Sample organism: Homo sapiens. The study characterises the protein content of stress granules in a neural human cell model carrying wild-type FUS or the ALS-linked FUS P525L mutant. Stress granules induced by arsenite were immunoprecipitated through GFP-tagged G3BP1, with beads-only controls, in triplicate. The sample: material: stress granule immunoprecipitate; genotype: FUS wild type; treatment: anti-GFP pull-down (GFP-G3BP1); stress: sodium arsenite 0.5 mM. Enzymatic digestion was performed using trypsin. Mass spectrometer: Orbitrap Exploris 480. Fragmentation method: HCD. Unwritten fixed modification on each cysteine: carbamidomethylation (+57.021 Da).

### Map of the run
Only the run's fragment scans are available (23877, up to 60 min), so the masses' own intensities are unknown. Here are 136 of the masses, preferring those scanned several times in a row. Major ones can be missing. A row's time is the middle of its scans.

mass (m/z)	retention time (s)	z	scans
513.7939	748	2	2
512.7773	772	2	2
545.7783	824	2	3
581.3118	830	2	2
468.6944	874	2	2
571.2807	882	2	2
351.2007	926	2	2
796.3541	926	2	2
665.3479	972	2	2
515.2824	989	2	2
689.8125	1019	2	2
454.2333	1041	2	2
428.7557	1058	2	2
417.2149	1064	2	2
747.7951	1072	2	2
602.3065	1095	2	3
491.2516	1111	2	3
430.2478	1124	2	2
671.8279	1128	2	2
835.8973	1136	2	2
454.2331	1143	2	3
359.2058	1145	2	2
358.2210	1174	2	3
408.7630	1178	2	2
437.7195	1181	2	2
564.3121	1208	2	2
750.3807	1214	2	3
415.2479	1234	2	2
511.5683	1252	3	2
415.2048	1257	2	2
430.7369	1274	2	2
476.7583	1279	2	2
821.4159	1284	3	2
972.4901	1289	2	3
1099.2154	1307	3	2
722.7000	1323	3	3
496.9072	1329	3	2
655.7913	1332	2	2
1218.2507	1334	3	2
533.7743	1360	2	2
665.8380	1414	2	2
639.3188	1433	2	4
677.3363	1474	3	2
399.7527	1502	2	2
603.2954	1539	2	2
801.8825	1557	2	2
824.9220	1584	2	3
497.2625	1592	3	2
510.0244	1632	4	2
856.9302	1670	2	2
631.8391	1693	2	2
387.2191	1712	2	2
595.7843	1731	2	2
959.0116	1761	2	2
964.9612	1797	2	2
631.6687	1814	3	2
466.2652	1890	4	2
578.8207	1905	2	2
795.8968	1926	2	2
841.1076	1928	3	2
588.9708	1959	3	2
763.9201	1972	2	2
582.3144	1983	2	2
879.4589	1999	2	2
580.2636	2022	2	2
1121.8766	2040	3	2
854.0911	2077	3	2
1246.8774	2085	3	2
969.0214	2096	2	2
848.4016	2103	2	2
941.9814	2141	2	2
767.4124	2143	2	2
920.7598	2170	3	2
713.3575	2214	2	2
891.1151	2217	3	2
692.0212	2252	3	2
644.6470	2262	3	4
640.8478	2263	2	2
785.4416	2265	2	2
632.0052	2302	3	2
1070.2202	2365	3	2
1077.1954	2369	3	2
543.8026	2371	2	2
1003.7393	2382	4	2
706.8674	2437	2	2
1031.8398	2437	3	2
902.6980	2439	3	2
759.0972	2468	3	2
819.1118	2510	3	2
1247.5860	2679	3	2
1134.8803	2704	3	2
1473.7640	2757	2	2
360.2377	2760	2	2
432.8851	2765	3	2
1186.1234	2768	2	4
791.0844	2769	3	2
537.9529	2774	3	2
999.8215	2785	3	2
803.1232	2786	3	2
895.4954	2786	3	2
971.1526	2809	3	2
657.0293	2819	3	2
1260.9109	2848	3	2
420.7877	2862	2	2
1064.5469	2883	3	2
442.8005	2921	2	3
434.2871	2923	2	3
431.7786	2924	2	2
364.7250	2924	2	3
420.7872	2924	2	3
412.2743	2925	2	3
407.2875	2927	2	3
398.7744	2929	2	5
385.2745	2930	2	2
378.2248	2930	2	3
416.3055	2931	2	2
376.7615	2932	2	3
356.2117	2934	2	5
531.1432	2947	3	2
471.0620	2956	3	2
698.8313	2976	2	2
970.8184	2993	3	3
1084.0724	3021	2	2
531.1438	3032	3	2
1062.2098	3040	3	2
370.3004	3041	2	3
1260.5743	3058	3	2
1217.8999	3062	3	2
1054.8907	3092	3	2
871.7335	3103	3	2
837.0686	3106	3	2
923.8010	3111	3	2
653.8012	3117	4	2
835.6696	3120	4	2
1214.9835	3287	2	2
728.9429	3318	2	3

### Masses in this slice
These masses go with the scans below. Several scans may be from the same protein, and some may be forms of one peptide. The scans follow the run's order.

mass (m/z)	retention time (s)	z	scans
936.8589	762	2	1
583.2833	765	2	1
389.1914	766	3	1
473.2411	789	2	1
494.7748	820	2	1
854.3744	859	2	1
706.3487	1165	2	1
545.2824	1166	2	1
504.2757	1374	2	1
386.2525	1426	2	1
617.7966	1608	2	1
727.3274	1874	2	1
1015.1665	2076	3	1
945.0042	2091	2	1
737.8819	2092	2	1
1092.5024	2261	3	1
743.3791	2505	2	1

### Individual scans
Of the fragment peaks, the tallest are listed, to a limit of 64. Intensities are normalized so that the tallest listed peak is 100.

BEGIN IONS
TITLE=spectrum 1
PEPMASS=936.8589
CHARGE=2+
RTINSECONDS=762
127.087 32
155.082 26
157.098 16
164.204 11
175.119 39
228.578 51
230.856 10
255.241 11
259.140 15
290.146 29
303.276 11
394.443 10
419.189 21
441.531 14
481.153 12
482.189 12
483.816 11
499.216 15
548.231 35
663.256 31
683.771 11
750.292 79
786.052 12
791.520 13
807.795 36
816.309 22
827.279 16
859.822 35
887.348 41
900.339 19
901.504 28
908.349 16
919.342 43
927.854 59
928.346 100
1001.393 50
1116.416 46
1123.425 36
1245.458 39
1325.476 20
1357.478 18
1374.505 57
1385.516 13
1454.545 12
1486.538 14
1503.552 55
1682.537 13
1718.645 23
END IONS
Marked peaks:
mz,ion
127.087,a2
155.082,b2
175.119,y1
290.146,y2
419.189,y3
482.189,b5-NH3
499.216,b5
548.231,y4
663.256,y5
750.292,y6
807.795,y13-NH3++
816.309,y13++
859.822,y14++
887.348,y7
908.349,y15++
927.854,prec-H2O++
928.346,prec-NH3++
1001.393,y8
1116.416,y9
1123.425,b10
1245.458,y10
1325.476,b12
1357.478,y11-NH3
1374.505,y11
1454.545,b13
1486.538,y12-NH3
1503.552,y12
1718.645,y14
Putative IDs:
* GPSQEEEDNHSDEEDR | 0.99
Protein: Zinc finger CCCH domain-containing protein 18 (ZC3H18, Q86VM9)

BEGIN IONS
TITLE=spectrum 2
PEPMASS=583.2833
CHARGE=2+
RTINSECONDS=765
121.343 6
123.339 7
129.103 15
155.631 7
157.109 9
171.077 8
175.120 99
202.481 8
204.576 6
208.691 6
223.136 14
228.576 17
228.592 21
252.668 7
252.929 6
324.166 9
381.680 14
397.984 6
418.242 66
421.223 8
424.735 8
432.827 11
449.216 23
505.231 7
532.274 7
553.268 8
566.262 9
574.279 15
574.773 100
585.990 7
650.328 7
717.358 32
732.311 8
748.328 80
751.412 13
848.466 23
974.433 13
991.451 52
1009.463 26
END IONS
Marked peaks:
mz,ion
157.109,y1-H2O
175.120,y1
418.242,y3
421.223,a3
449.216,b3
505.231,y8++
574.279,prec-H2O++
574.773,prec-NH3++
717.358,y6
748.328,b6
974.433,b8-NH3
991.451,b8
1009.463,y8
Putative IDs:
* RYEPSDKDR | 0.95
Protein: Zinc finger CCCH domain-containing protein 18 (ZC3H18, Q86VM9)

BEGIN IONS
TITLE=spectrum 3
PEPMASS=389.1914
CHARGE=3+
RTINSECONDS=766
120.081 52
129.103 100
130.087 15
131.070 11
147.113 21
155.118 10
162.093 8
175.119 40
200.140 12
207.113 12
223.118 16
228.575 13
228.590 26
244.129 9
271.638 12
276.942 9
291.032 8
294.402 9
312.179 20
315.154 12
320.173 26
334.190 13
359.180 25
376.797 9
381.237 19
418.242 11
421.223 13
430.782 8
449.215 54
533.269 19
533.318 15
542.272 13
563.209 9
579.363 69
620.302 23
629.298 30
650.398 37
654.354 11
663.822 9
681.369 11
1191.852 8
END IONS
Same neutral mass as scan 2, in a different charge state and at about the same time. The peaks in common include that scan's b3, y1 and y3.
Marked peaks:
mz,ion
175.119,y1
320.173,b2
359.180,y6++
418.242,y3
421.223,a3
449.215,b3
533.269,y4
620.302,y5
Putative IDs:
* RYEPSDKDR | 0.99
Protein: Zinc finger CCCH domain-containing protein 18 (ZC3H18, Q86VM9)

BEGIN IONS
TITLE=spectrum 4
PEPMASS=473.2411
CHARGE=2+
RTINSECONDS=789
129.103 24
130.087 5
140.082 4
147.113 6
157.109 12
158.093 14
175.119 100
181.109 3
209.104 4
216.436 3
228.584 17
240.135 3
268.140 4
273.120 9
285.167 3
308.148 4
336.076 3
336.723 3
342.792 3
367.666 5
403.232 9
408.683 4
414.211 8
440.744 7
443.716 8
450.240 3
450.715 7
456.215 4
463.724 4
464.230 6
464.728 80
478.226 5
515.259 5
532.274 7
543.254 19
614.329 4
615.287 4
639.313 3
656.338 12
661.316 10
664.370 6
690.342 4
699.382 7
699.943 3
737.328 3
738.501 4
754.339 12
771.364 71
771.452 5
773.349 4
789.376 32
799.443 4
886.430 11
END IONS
Marked peaks:
mz,ion
157.109,y1-H2O
158.093,y1-NH3
175.119,y1
268.140,b2-NH3
273.120,y2-NH3
285.167,b2
403.232,y3
414.211,b3
464.728,prec-NH3++
515.259,a4
532.274,y4
543.254,b4
639.313,b5-NH3
656.338,b5
661.316,y5
754.339,b6-NH3
771.364,b6
789.376,y6
Putative IDs:
* RQEELDR | 0.90

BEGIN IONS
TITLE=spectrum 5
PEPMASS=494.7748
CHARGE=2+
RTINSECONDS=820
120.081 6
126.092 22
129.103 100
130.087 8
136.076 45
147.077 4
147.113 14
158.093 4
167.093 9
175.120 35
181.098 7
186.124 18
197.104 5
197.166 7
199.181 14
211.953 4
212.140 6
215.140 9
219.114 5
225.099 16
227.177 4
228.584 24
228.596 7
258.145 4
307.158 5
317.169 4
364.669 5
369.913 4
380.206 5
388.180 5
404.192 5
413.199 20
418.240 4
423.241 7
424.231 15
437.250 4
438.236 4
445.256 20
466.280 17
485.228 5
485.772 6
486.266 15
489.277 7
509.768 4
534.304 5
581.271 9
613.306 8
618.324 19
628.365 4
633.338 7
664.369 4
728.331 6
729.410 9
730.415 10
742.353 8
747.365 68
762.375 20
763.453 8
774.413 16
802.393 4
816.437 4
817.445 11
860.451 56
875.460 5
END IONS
Marked peaks:
mz,ion
158.093,y1-NH3
175.120,y1
418.240,y4
485.772,prec-H2O++
486.266,prec-NH3++
489.277,y5
618.324,y6
747.365,y7
860.451,y8
Putative IDs:
* KLEEATAAR | 0.98
Protein: Macoilin (MACO1, Q8N5G2)

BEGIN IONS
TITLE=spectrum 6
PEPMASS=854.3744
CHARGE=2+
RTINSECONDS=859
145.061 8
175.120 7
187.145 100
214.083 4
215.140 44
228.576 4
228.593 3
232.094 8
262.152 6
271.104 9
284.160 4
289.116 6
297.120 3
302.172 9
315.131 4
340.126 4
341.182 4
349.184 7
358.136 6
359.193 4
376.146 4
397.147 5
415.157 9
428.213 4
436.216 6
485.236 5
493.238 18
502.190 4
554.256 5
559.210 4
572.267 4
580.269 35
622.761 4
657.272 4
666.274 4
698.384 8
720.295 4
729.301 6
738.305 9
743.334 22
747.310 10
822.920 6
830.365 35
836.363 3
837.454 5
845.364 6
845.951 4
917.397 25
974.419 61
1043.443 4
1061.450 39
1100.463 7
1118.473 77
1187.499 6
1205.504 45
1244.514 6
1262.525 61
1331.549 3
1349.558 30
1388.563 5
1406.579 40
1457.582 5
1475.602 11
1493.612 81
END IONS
Marked peaks:
mz,ion
145.061,SG internal
175.120,y1
187.145,a2
214.083,SGS-H2O internal
215.140,b2
232.094,SGS internal
262.152,y2
284.160,b3-H2O
289.116,SGSG internal
302.172,b3
341.182,b4-H2O
349.184,y3
359.193,b4
428.213,b5-H2O
436.216,y4
485.236,b6-H2O
493.238,y5
572.267,b7-H2O
580.269,y6
622.761,y14-H2O++
666.274,y15-H2O++
738.305,y17-H2O++
743.334,y7
747.310,y17++
830.365,y8
845.364,prec-H2O++
917.397,y9
974.419,y10
1043.443,y11-H2O
1061.450,y11
1100.463,y12-H2O
1118.473,y12
1187.499,y13-H2O
1205.504,y13
1244.514,y14-H2O
1262.525,y14
1331.549,y15-H2O
1349.558,y15
1388.563,y16-H2O
1406.579,y16
1475.602,y17-H2O
1493.612,y17
Putative IDs:
* TLSGSGSGSGSSYSGSSSR | 0.99
Protein: Zinc finger CCCH domain-containing protein 18 (ZC3H18, Q86VM9)

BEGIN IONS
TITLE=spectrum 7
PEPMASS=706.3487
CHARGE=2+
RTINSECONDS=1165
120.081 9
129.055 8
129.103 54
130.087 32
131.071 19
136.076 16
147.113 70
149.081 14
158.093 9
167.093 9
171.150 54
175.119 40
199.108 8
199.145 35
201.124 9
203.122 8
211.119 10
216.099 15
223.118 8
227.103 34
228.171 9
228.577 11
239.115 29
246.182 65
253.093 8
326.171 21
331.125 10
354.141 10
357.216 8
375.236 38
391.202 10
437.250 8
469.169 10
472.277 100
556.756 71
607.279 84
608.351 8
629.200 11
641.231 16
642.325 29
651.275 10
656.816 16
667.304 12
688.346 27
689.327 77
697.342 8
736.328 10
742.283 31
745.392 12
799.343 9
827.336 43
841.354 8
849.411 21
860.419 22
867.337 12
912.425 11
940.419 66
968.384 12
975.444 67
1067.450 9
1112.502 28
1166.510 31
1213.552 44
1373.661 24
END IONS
Marked peaks:
mz,ion
129.103,y1-H2O
130.087,y1-NH3
147.113,y1
171.150,a2
199.108,PE-CO internal
199.145,b2
201.124,VT internal
211.119,TH-CO internal
227.103,PE internal
228.171,y2-H2O
239.115,TH internal
246.182,y2
253.093,HD internal
326.171,PEV internal
354.141,THD internal
357.216,y3-H2O
437.250,b4
469.169,THDD internal
472.277,y4
556.756,y9++
607.279,y10++
656.816,y11++
667.304,b6
697.342,prec-H2O++
745.392,y6
799.343,a7
827.336,b7
860.419,y7
912.425,a8
940.419,b8
975.444,y8
1112.502,y9
1166.510,b10
1213.552,y10
Putative IDs:
* VVTHDDCIPEVK | 0.99
Protein: Inositol 1,4,5-trisphosphate-gated calcium channel ITPR2 (ITPR2, Q14571)

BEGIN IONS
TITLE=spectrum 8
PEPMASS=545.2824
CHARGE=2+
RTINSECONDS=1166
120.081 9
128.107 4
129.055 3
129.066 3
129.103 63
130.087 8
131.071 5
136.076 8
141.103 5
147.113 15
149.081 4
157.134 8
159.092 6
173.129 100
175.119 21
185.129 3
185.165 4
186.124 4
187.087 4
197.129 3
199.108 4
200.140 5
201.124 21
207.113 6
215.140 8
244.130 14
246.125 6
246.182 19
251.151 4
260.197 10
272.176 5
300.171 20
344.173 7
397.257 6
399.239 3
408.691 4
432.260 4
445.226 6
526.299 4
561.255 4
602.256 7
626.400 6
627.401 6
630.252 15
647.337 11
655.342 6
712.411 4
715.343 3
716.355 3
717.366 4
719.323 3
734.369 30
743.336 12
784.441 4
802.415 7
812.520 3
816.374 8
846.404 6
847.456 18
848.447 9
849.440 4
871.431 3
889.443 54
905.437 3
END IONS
Marked peaks:
mz,ion
120.081,immonium F
129.103,y1-H2O
130.087,y1-NH3
147.113,y1
173.129,a2
201.124,b2
260.197,y2
397.257,y3
445.226,y7++
526.299,y4
655.342,y5
802.415,y6
871.431,y7-H2O
889.443,y7
Putative IDs:
* TVSFEEHIK | 0.99
Protein: Inositol 1,4,5-trisphosphate-gated calcium channel ITPR2 (ITPR2, Q14571) (or a close relative)
Probable co-eluting peptide: SGVISGGASDLK (2+, m/z 545.79): b3 244.130, y7 647.337, b9 716.355, y8 734.369, y9 847.456

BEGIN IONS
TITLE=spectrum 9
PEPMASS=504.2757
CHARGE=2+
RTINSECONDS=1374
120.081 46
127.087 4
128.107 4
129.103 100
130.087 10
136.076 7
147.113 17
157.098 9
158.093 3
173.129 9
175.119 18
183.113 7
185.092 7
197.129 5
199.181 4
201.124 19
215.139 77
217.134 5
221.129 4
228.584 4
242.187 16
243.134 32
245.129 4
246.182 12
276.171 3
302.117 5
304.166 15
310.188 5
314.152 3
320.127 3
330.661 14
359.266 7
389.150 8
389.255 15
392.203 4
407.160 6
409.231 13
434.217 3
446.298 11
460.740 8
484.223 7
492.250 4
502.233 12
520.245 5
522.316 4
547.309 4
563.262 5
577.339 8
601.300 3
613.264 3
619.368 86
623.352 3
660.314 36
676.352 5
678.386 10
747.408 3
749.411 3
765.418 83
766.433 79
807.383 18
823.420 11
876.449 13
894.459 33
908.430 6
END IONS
Marked peaks:
mz,ion
129.103,y1-H2O
130.087,y1-NH3
147.113,y1
215.139,a2
243.134,b2
246.182,y2
302.117,STM-H2O internal
320.127,STM internal
359.266,y3
407.160,STMS internal
446.298,y4
577.339,y5
678.386,y6
747.408,y7-H2O
765.418,y7
876.449,y8-H2O
894.459,y8
Putative IDs:
* LESTMSLVK | 0.99
Protein: Inositol 1,4,5-trisphosphate-gated calcium channel ITPR2 (ITPR2, Q14571)

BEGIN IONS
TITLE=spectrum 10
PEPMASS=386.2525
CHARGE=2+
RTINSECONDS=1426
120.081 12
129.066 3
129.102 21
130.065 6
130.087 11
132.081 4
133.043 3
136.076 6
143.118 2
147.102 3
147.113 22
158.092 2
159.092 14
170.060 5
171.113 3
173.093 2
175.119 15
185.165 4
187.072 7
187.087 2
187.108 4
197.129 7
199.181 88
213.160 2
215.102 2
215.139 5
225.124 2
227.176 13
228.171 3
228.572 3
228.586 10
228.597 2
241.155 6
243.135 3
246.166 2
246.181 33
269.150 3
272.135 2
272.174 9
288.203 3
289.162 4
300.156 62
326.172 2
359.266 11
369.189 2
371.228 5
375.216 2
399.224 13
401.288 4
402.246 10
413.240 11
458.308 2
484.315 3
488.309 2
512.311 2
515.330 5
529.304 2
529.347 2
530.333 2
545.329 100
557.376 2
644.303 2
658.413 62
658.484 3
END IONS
Marked peaks:
mz,ion
129.102,y1-H2O
130.087,y1-NH3
143.118,LG-CO internal
147.113,y1
171.113,LG internal
185.165,IV-CO internal
187.072,GE internal
199.181,a2
213.160,IV internal
215.139,EI-CO internal
225.124,EI-H2O internal
227.176,b2
228.171,y2-H2O
243.135,EI internal
246.181,y2
300.156,LGE internal
359.266,y3
399.224,GEIV internal
413.240,b4
488.309,y4
545.329,y5
658.413,y6
Putative IDs:
* LLGEIVK | 0.95
Protein: Inositol 1,4,5-trisphosphate-gated calcium channel ITPR2 (ITPR2, Q14571) (or a close relative)

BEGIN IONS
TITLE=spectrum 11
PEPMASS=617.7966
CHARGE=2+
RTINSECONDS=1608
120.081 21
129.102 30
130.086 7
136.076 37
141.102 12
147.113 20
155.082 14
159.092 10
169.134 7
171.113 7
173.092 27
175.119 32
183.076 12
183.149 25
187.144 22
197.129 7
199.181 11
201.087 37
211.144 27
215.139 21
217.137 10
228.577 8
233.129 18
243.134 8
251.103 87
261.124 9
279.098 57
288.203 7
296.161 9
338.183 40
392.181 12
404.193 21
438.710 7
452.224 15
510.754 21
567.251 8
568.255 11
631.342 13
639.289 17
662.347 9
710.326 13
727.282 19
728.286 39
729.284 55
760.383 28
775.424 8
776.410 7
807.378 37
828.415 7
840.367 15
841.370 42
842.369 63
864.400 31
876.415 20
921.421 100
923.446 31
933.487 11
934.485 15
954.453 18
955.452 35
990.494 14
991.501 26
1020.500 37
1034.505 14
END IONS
Marked peaks:
mz,ion
136.076,immonium Y
159.092,immonium W
173.092,a2
175.119,y1
183.076,b2-H2O
201.087,b2
296.161,b3-H2O
338.183,y2
404.193,y6++
639.289,y4
710.326,y5
807.378,y6
864.400,y7
921.421,y8
1034.505,y9
Putative IDs:
* EALGGPAWDYR | 0.99
Protein: Inositol 1,4,5-trisphosphate-gated calcium channel ITPR2 (ITPR2, Q14571)
Probable co-eluting peptide: LTPYEVDELR (2+, m/z 617.82): b2 215.139, y2 288.203, y5 631.342, y6 760.383, y7 923.446, y8 1020.500

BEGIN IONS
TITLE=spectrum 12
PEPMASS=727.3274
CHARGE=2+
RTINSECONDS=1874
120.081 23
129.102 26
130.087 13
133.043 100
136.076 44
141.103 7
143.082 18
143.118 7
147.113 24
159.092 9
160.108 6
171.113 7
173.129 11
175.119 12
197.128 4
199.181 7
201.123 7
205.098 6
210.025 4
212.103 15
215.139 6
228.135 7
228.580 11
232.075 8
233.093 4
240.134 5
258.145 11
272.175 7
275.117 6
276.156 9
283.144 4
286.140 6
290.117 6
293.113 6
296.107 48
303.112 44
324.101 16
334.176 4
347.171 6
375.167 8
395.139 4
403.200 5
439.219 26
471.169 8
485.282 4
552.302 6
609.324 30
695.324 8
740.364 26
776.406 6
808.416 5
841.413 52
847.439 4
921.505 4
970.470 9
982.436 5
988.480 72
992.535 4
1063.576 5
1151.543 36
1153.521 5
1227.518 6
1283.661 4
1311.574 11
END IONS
Marked peaks:
mz,ion
120.081,immonium F
129.102,y1-H2O
130.087,y1-NH3
133.043,immonium C(cam)
136.076,immonium Y
143.082,b2
143.118,GL-CO internal
147.113,y1
171.113,GL internal
232.075,AC internal
258.145,y2-H2O
275.117,a3
276.156,y2
290.117,TMG internal
293.113,YE internal
296.107,CY-CO internal
303.112,b3
324.101,CY internal
334.176,GLY internal
395.139,ACY internal
403.200,TMGL internal
439.219,y3
471.169,CYF internal
552.302,y4
609.324,y5
740.364,y6
841.413,y7
970.470,y8-H2O
988.480,y8
1151.543,y9
1311.574,y10
Putative IDs:
* AACYFTMGLYEK | 0.99
Protein: Zinc finger CCCH domain-containing protein 7B (ZC3H7B, Q9UGR2)

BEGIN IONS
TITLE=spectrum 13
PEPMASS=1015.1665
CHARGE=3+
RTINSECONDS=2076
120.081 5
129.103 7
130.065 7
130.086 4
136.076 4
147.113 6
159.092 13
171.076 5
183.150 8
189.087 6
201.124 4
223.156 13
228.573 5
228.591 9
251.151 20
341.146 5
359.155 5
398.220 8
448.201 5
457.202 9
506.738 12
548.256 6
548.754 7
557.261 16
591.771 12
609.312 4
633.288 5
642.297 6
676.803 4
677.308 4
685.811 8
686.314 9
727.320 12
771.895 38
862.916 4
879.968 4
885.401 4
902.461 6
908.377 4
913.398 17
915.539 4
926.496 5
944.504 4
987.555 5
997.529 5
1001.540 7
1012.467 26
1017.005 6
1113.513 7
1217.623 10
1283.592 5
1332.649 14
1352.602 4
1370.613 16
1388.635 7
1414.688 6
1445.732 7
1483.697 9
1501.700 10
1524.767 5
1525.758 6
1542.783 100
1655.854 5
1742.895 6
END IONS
Marked peaks:
mz,ion
129.103,y1-H2O
130.086,y1-NH3
147.113,y1
159.092,immonium W
171.076,TS-H2O internal
189.087,TS internal
201.124,VT internal
223.156,a2
251.151,b2
448.201,b7-H2O++
457.202,b7++
506.738,b8++
548.256,b9-H2O++
548.754,b9-H2O++ 13C
557.261,b9++
591.771,b10-H2O++
609.312,y10++
642.297,b11-H2O++
685.811,b12-H2O++
686.314,b12-H2O++ 13C
727.320,b6
771.895,y13++
885.401,a7
913.398,b7
1001.540,y8
1012.467,b8
1113.513,b9
1217.623,y10
1283.592,b11-H2O
1332.649,y11
1370.613,b12-H2O
1388.635,b12
1445.732,y12
1483.697,b13-H2O
1501.700,b13
1524.767,y13-H2O
1525.758,y13-NH3
1542.783,y13
1655.854,y14
1742.895,y15
Putative IDs:
* HLCTNTWVTSTSIPIDTDEERPVMLK | 0.99
Protein: Inositol 1,4,5-trisphosphate-gated calcium channel ITPR2 (ITPR2, Q14571)

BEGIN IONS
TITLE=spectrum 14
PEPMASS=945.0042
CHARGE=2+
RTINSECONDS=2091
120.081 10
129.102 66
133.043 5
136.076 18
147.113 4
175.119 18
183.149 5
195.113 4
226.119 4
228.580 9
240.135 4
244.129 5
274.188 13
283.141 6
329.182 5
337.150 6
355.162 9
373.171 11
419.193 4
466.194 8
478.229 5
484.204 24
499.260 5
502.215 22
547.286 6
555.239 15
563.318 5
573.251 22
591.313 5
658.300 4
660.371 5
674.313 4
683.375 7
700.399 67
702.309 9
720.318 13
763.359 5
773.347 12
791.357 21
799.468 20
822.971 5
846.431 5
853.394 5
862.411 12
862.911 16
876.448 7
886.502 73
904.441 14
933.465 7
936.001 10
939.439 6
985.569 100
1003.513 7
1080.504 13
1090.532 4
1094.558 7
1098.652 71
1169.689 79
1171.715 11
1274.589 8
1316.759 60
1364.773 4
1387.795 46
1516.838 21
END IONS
Marked peaks:
mz,ion
120.081,immonium F
175.119,y1
244.129,DK internal
274.188,y2
329.182,KEA internal
355.162,b3-H2O
373.171,b3
419.193,EAFA internal
484.204,b4-H2O
502.215,b4
555.239,b5-H2O
573.251,b5
683.375,y6-NH3
700.399,y6
702.309,b6-H2O
720.318,b6
763.359,a7
773.347,b7-H2O
791.357,b7
799.468,y7
822.971,y15++
876.448,a8
886.502,y8
904.441,b8
936.001,prec-H2O++
985.569,y9
1003.513,b9
1090.532,b10
1098.652,y10
1169.689,y11
1316.759,y12
1387.795,y13
1516.838,y14
Putative IDs:
* EDKEAFAIVSVPLSEVR | 0.98
Protein: Inositol 1,4,5-trisphosphate-gated calcium channel ITPR2 (ITPR2, Q14571)

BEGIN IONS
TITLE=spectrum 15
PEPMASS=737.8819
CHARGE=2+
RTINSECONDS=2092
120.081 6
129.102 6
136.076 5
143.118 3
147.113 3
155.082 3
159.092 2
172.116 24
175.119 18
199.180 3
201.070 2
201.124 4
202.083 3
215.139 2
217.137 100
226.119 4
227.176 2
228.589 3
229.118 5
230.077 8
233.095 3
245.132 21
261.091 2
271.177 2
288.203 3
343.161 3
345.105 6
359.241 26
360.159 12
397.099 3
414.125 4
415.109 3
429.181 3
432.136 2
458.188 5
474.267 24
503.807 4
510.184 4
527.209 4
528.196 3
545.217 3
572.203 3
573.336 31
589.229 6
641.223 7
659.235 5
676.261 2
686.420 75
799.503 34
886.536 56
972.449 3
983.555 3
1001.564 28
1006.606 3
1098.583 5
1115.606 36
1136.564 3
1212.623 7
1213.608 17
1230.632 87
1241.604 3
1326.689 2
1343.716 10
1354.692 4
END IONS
Marked peaks:
mz,ion
175.119,y1
199.180,IL-CO internal
201.124,SI internal
202.083,DN-CO internal
217.137,a2
227.176,IL internal
229.118,LD internal
230.077,DN internal
245.132,b2
271.177,y2-NH3
288.203,y2
343.161,LDN internal
345.105,DND internal
359.241,y3
360.159,b3
432.136,DNDS internal
458.188,LDND internal
474.267,y4
572.203,b5-NH3
573.336,y5
589.229,b5
659.235,b6-NH3
676.261,b6
686.420,y6
799.503,y7
886.536,y8
983.555,y9-H2O
1001.564,y9
1098.583,y10-NH3
1115.606,y10
1212.623,y11-H2O
1213.608,y11-NH3
1230.632,y11
1326.689,y12-NH3
1343.716,y12
Putative IDs:
* MLDNDSILVDAIR | 0.99
Protein: CCR4-NOT transcription complex subunit 3 (CNOT3, O75175)

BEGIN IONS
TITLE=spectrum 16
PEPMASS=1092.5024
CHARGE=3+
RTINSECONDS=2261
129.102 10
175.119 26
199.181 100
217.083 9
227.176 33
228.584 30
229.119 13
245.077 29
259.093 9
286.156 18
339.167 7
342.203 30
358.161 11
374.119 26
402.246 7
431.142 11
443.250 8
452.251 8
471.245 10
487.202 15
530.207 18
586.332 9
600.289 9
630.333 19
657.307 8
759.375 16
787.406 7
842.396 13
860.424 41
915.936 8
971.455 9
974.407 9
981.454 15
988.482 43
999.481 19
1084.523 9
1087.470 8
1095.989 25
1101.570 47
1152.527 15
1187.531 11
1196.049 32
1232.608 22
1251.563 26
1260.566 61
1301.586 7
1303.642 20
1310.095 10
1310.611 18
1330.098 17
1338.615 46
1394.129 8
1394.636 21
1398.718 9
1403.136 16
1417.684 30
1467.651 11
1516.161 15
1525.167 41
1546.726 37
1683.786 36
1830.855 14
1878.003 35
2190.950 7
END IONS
Marked peaks:
mz,ion
175.119,y1
199.181,a2
217.083,ES internal
227.176,b2
229.119,ID internal
245.077,DE internal
259.093,EE internal
342.203,b3
358.161,IDE internal
374.119,DEE internal
402.246,y3
431.142,DEEG internal
443.250,a4
471.245,b4
487.202,IDEE internal
600.289,b5
630.333,y5
657.307,b6
759.375,y6
842.396,y14++
860.424,y7
915.936,y15++
971.455,y8-NH3
981.454,y16++
988.482,y8
1087.470,y18-NH3++
1095.989,y18++
1101.570,y9
1152.527,y19++
1187.531,y20-NH3++
1196.049,y20++
1232.608,y10
1251.563,y21-H2O++
1260.566,y21++
1301.586,y22-NH3++
1303.642,y11
1310.095,y22++
1330.098,y23-NH3++
1338.615,y23++
1394.129,y24-H2O++
1394.636,y24-H2O++ 13C
1403.136,y24++
1417.684,y12
1467.651,y25++
1516.161,y26-H2O++
1525.167,y26++
1546.726,y13
1683.786,y14
1830.855,y15
2190.950,y18
Putative IDs:
* IIDEEGVESINDMFHENAMLQTENNNLR | 0.99
Protein: Kinesin-like protein KIF21A (KIF21A, Q7Z4S6)

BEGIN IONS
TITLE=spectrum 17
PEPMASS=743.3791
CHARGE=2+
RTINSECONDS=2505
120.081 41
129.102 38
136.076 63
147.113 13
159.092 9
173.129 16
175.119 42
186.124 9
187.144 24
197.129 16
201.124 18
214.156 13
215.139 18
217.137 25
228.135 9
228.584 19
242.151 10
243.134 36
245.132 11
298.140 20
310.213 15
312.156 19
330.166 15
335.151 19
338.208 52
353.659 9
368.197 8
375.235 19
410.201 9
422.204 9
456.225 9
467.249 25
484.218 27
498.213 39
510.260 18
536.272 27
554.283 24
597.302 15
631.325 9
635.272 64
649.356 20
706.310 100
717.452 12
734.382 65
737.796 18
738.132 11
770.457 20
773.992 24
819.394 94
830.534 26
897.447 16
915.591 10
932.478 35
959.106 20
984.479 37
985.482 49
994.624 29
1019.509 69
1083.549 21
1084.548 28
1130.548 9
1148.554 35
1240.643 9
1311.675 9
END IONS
Marked peaks:
mz,ion
136.076,immonium Y
173.129,SL-CO internal
175.119,y1
197.129,a2
201.124,SL internal
215.139,LE-CO internal
243.134,LE internal
310.213,a3
312.156,LES-H2O internal
330.166,LES internal
335.151,y2
338.208,b3
410.201,y6++
467.249,b4
498.213,y3
510.260,y8++
536.272,b5-H2O
554.283,b5
631.325,y10++
635.272,y4
649.356,b6-H2O
706.310,y5
734.382,prec-H2O++
819.394,y6
932.478,y7
1019.509,y8
1130.548,y9-H2O
1148.554,y9
Putative IDs:
* (pyro)-QLLESLLAHYCR | 0.99
Protein: GATOR2 complex protein WDR59 (WDR59, Q6PJI9)

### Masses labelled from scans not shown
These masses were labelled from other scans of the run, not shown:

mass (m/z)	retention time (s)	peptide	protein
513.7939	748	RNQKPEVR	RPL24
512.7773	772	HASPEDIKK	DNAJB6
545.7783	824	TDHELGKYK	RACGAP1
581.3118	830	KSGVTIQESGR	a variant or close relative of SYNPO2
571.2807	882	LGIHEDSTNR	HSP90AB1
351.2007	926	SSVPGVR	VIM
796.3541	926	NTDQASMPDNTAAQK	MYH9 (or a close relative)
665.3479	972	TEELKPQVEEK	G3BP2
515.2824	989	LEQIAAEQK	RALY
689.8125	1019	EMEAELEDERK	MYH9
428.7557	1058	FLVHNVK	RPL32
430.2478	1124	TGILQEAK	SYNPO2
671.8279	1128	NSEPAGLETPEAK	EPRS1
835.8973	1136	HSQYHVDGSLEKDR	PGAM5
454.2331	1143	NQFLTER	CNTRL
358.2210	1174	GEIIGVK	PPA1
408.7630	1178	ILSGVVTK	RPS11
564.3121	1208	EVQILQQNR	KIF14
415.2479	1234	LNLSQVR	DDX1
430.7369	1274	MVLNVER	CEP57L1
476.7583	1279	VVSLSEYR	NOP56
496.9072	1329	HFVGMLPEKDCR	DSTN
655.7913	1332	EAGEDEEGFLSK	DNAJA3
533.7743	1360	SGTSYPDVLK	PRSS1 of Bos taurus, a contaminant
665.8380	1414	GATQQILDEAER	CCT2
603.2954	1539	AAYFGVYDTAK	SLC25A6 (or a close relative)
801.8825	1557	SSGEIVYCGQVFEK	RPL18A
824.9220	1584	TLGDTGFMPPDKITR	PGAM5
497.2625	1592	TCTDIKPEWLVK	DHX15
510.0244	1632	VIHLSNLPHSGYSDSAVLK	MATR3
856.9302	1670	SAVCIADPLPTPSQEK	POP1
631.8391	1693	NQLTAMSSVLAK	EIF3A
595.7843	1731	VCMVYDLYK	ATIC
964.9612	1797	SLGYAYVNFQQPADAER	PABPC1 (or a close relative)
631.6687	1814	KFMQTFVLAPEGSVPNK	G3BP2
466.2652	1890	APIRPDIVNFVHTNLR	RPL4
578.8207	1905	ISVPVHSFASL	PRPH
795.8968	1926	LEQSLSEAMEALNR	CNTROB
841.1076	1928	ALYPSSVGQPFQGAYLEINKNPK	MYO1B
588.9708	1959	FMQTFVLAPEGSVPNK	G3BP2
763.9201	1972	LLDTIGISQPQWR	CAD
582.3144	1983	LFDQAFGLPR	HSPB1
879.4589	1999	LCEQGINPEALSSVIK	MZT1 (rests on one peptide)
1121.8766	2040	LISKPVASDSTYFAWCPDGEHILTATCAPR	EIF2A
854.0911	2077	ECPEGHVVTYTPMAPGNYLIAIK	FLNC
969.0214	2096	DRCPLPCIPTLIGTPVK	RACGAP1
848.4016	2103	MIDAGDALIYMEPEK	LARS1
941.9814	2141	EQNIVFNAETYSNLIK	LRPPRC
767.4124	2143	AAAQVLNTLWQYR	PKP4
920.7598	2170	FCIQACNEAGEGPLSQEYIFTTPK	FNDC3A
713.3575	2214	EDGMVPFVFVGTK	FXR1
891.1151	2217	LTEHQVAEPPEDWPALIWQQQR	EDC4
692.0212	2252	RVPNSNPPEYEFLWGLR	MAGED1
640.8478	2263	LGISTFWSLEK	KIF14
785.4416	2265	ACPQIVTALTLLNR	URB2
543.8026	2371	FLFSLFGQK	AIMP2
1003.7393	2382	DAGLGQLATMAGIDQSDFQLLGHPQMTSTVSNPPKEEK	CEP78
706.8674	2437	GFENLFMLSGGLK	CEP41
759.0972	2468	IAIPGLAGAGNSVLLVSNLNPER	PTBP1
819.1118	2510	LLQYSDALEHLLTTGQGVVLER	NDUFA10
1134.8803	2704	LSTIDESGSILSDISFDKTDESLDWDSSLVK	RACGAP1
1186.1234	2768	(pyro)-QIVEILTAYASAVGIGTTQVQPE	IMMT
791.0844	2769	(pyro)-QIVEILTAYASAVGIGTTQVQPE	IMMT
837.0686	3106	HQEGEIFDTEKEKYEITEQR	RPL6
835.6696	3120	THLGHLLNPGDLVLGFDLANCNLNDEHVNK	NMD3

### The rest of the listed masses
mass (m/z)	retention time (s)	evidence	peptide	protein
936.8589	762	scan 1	GPSQEEEDNHSDEEDR	ZC3H18
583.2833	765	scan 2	RYEPSDKDR	ZC3H18
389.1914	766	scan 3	RYEPSDKDR	ZC3H18
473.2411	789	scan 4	RQEELDR	-
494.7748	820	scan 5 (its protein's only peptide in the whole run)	KLEEATAAR	MACO1 (rests on one peptide)
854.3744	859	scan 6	TLSGSGSGSGSSYSGSSSR	ZC3H18
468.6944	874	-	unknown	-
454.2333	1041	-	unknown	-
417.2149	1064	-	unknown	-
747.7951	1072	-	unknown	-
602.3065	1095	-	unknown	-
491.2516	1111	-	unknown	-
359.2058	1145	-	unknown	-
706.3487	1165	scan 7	VVTHDDCIPEVK	ITPR2
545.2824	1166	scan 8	TVSFEEHIK	ITPR2 (or a close relative)
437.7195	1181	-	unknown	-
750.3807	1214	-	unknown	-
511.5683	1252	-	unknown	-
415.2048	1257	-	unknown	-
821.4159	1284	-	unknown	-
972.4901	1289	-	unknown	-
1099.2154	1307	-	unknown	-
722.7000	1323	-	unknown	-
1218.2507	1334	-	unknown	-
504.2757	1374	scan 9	LESTMSLVK	ITPR2
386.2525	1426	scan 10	LLGEIVK	ITPR2 (or a close relative)
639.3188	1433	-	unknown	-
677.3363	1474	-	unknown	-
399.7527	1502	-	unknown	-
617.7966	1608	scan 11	EALGGPAWDYR	ITPR2
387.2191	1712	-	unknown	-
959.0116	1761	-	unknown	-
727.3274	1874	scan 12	AACYFTMGLYEK	ZC3H7B
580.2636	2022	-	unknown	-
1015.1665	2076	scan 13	HLCTNTWVTSTSIPIDTDEERPVMLK	ITPR2
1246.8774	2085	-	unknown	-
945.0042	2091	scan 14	EDKEAFAIVSVPLSEVR	ITPR2
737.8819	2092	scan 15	MLDNDSILVDAIR	CNOT3
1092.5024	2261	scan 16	IIDEEGVESINDMFHENAMLQTENNNLR	KIF21A
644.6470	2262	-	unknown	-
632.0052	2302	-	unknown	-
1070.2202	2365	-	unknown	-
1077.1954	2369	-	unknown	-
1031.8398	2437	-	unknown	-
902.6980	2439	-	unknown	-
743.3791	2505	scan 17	(pyro)-QLLESLLAHYCR	WDR59
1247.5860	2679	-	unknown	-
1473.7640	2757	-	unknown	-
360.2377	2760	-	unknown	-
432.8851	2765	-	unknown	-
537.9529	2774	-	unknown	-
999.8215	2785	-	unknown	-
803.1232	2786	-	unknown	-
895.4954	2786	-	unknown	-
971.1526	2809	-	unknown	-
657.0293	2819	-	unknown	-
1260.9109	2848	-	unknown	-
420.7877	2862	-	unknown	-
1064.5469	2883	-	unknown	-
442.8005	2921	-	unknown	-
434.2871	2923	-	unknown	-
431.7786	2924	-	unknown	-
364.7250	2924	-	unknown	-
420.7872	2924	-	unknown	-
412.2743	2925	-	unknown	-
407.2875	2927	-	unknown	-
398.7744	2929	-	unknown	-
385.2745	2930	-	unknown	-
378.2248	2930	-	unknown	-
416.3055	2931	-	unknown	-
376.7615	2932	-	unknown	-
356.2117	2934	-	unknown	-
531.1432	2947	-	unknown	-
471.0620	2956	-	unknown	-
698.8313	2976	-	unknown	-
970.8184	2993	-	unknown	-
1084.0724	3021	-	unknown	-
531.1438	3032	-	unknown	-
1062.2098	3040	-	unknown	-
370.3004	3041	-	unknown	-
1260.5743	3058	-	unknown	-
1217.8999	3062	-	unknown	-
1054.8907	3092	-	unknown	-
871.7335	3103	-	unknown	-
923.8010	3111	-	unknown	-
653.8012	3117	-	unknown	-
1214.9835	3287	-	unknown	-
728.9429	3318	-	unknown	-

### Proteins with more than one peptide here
- Scans 1, 2, 3 and 6: 3 peptides of Zinc finger CCCH domain-containing protein 18 (ZC3H18, Q86VM9). These scans cover residues 57-72, 683-701 and 832-840 of its 953 residues.
- Scans 7, 8, 9, 10, 11, 13 and 14: 7 peptides of Inositol 1,4,5-trisphosphate-gated calcium channel ITPR2 (ITPR2, Q14571). These scans cover residues 110-116, 391-416, 424-440, 1409-1420, 1590-1600, 2576-2584 and 2653-2661 of its 2701 residues. 2 of the peptides could also come from a close relative.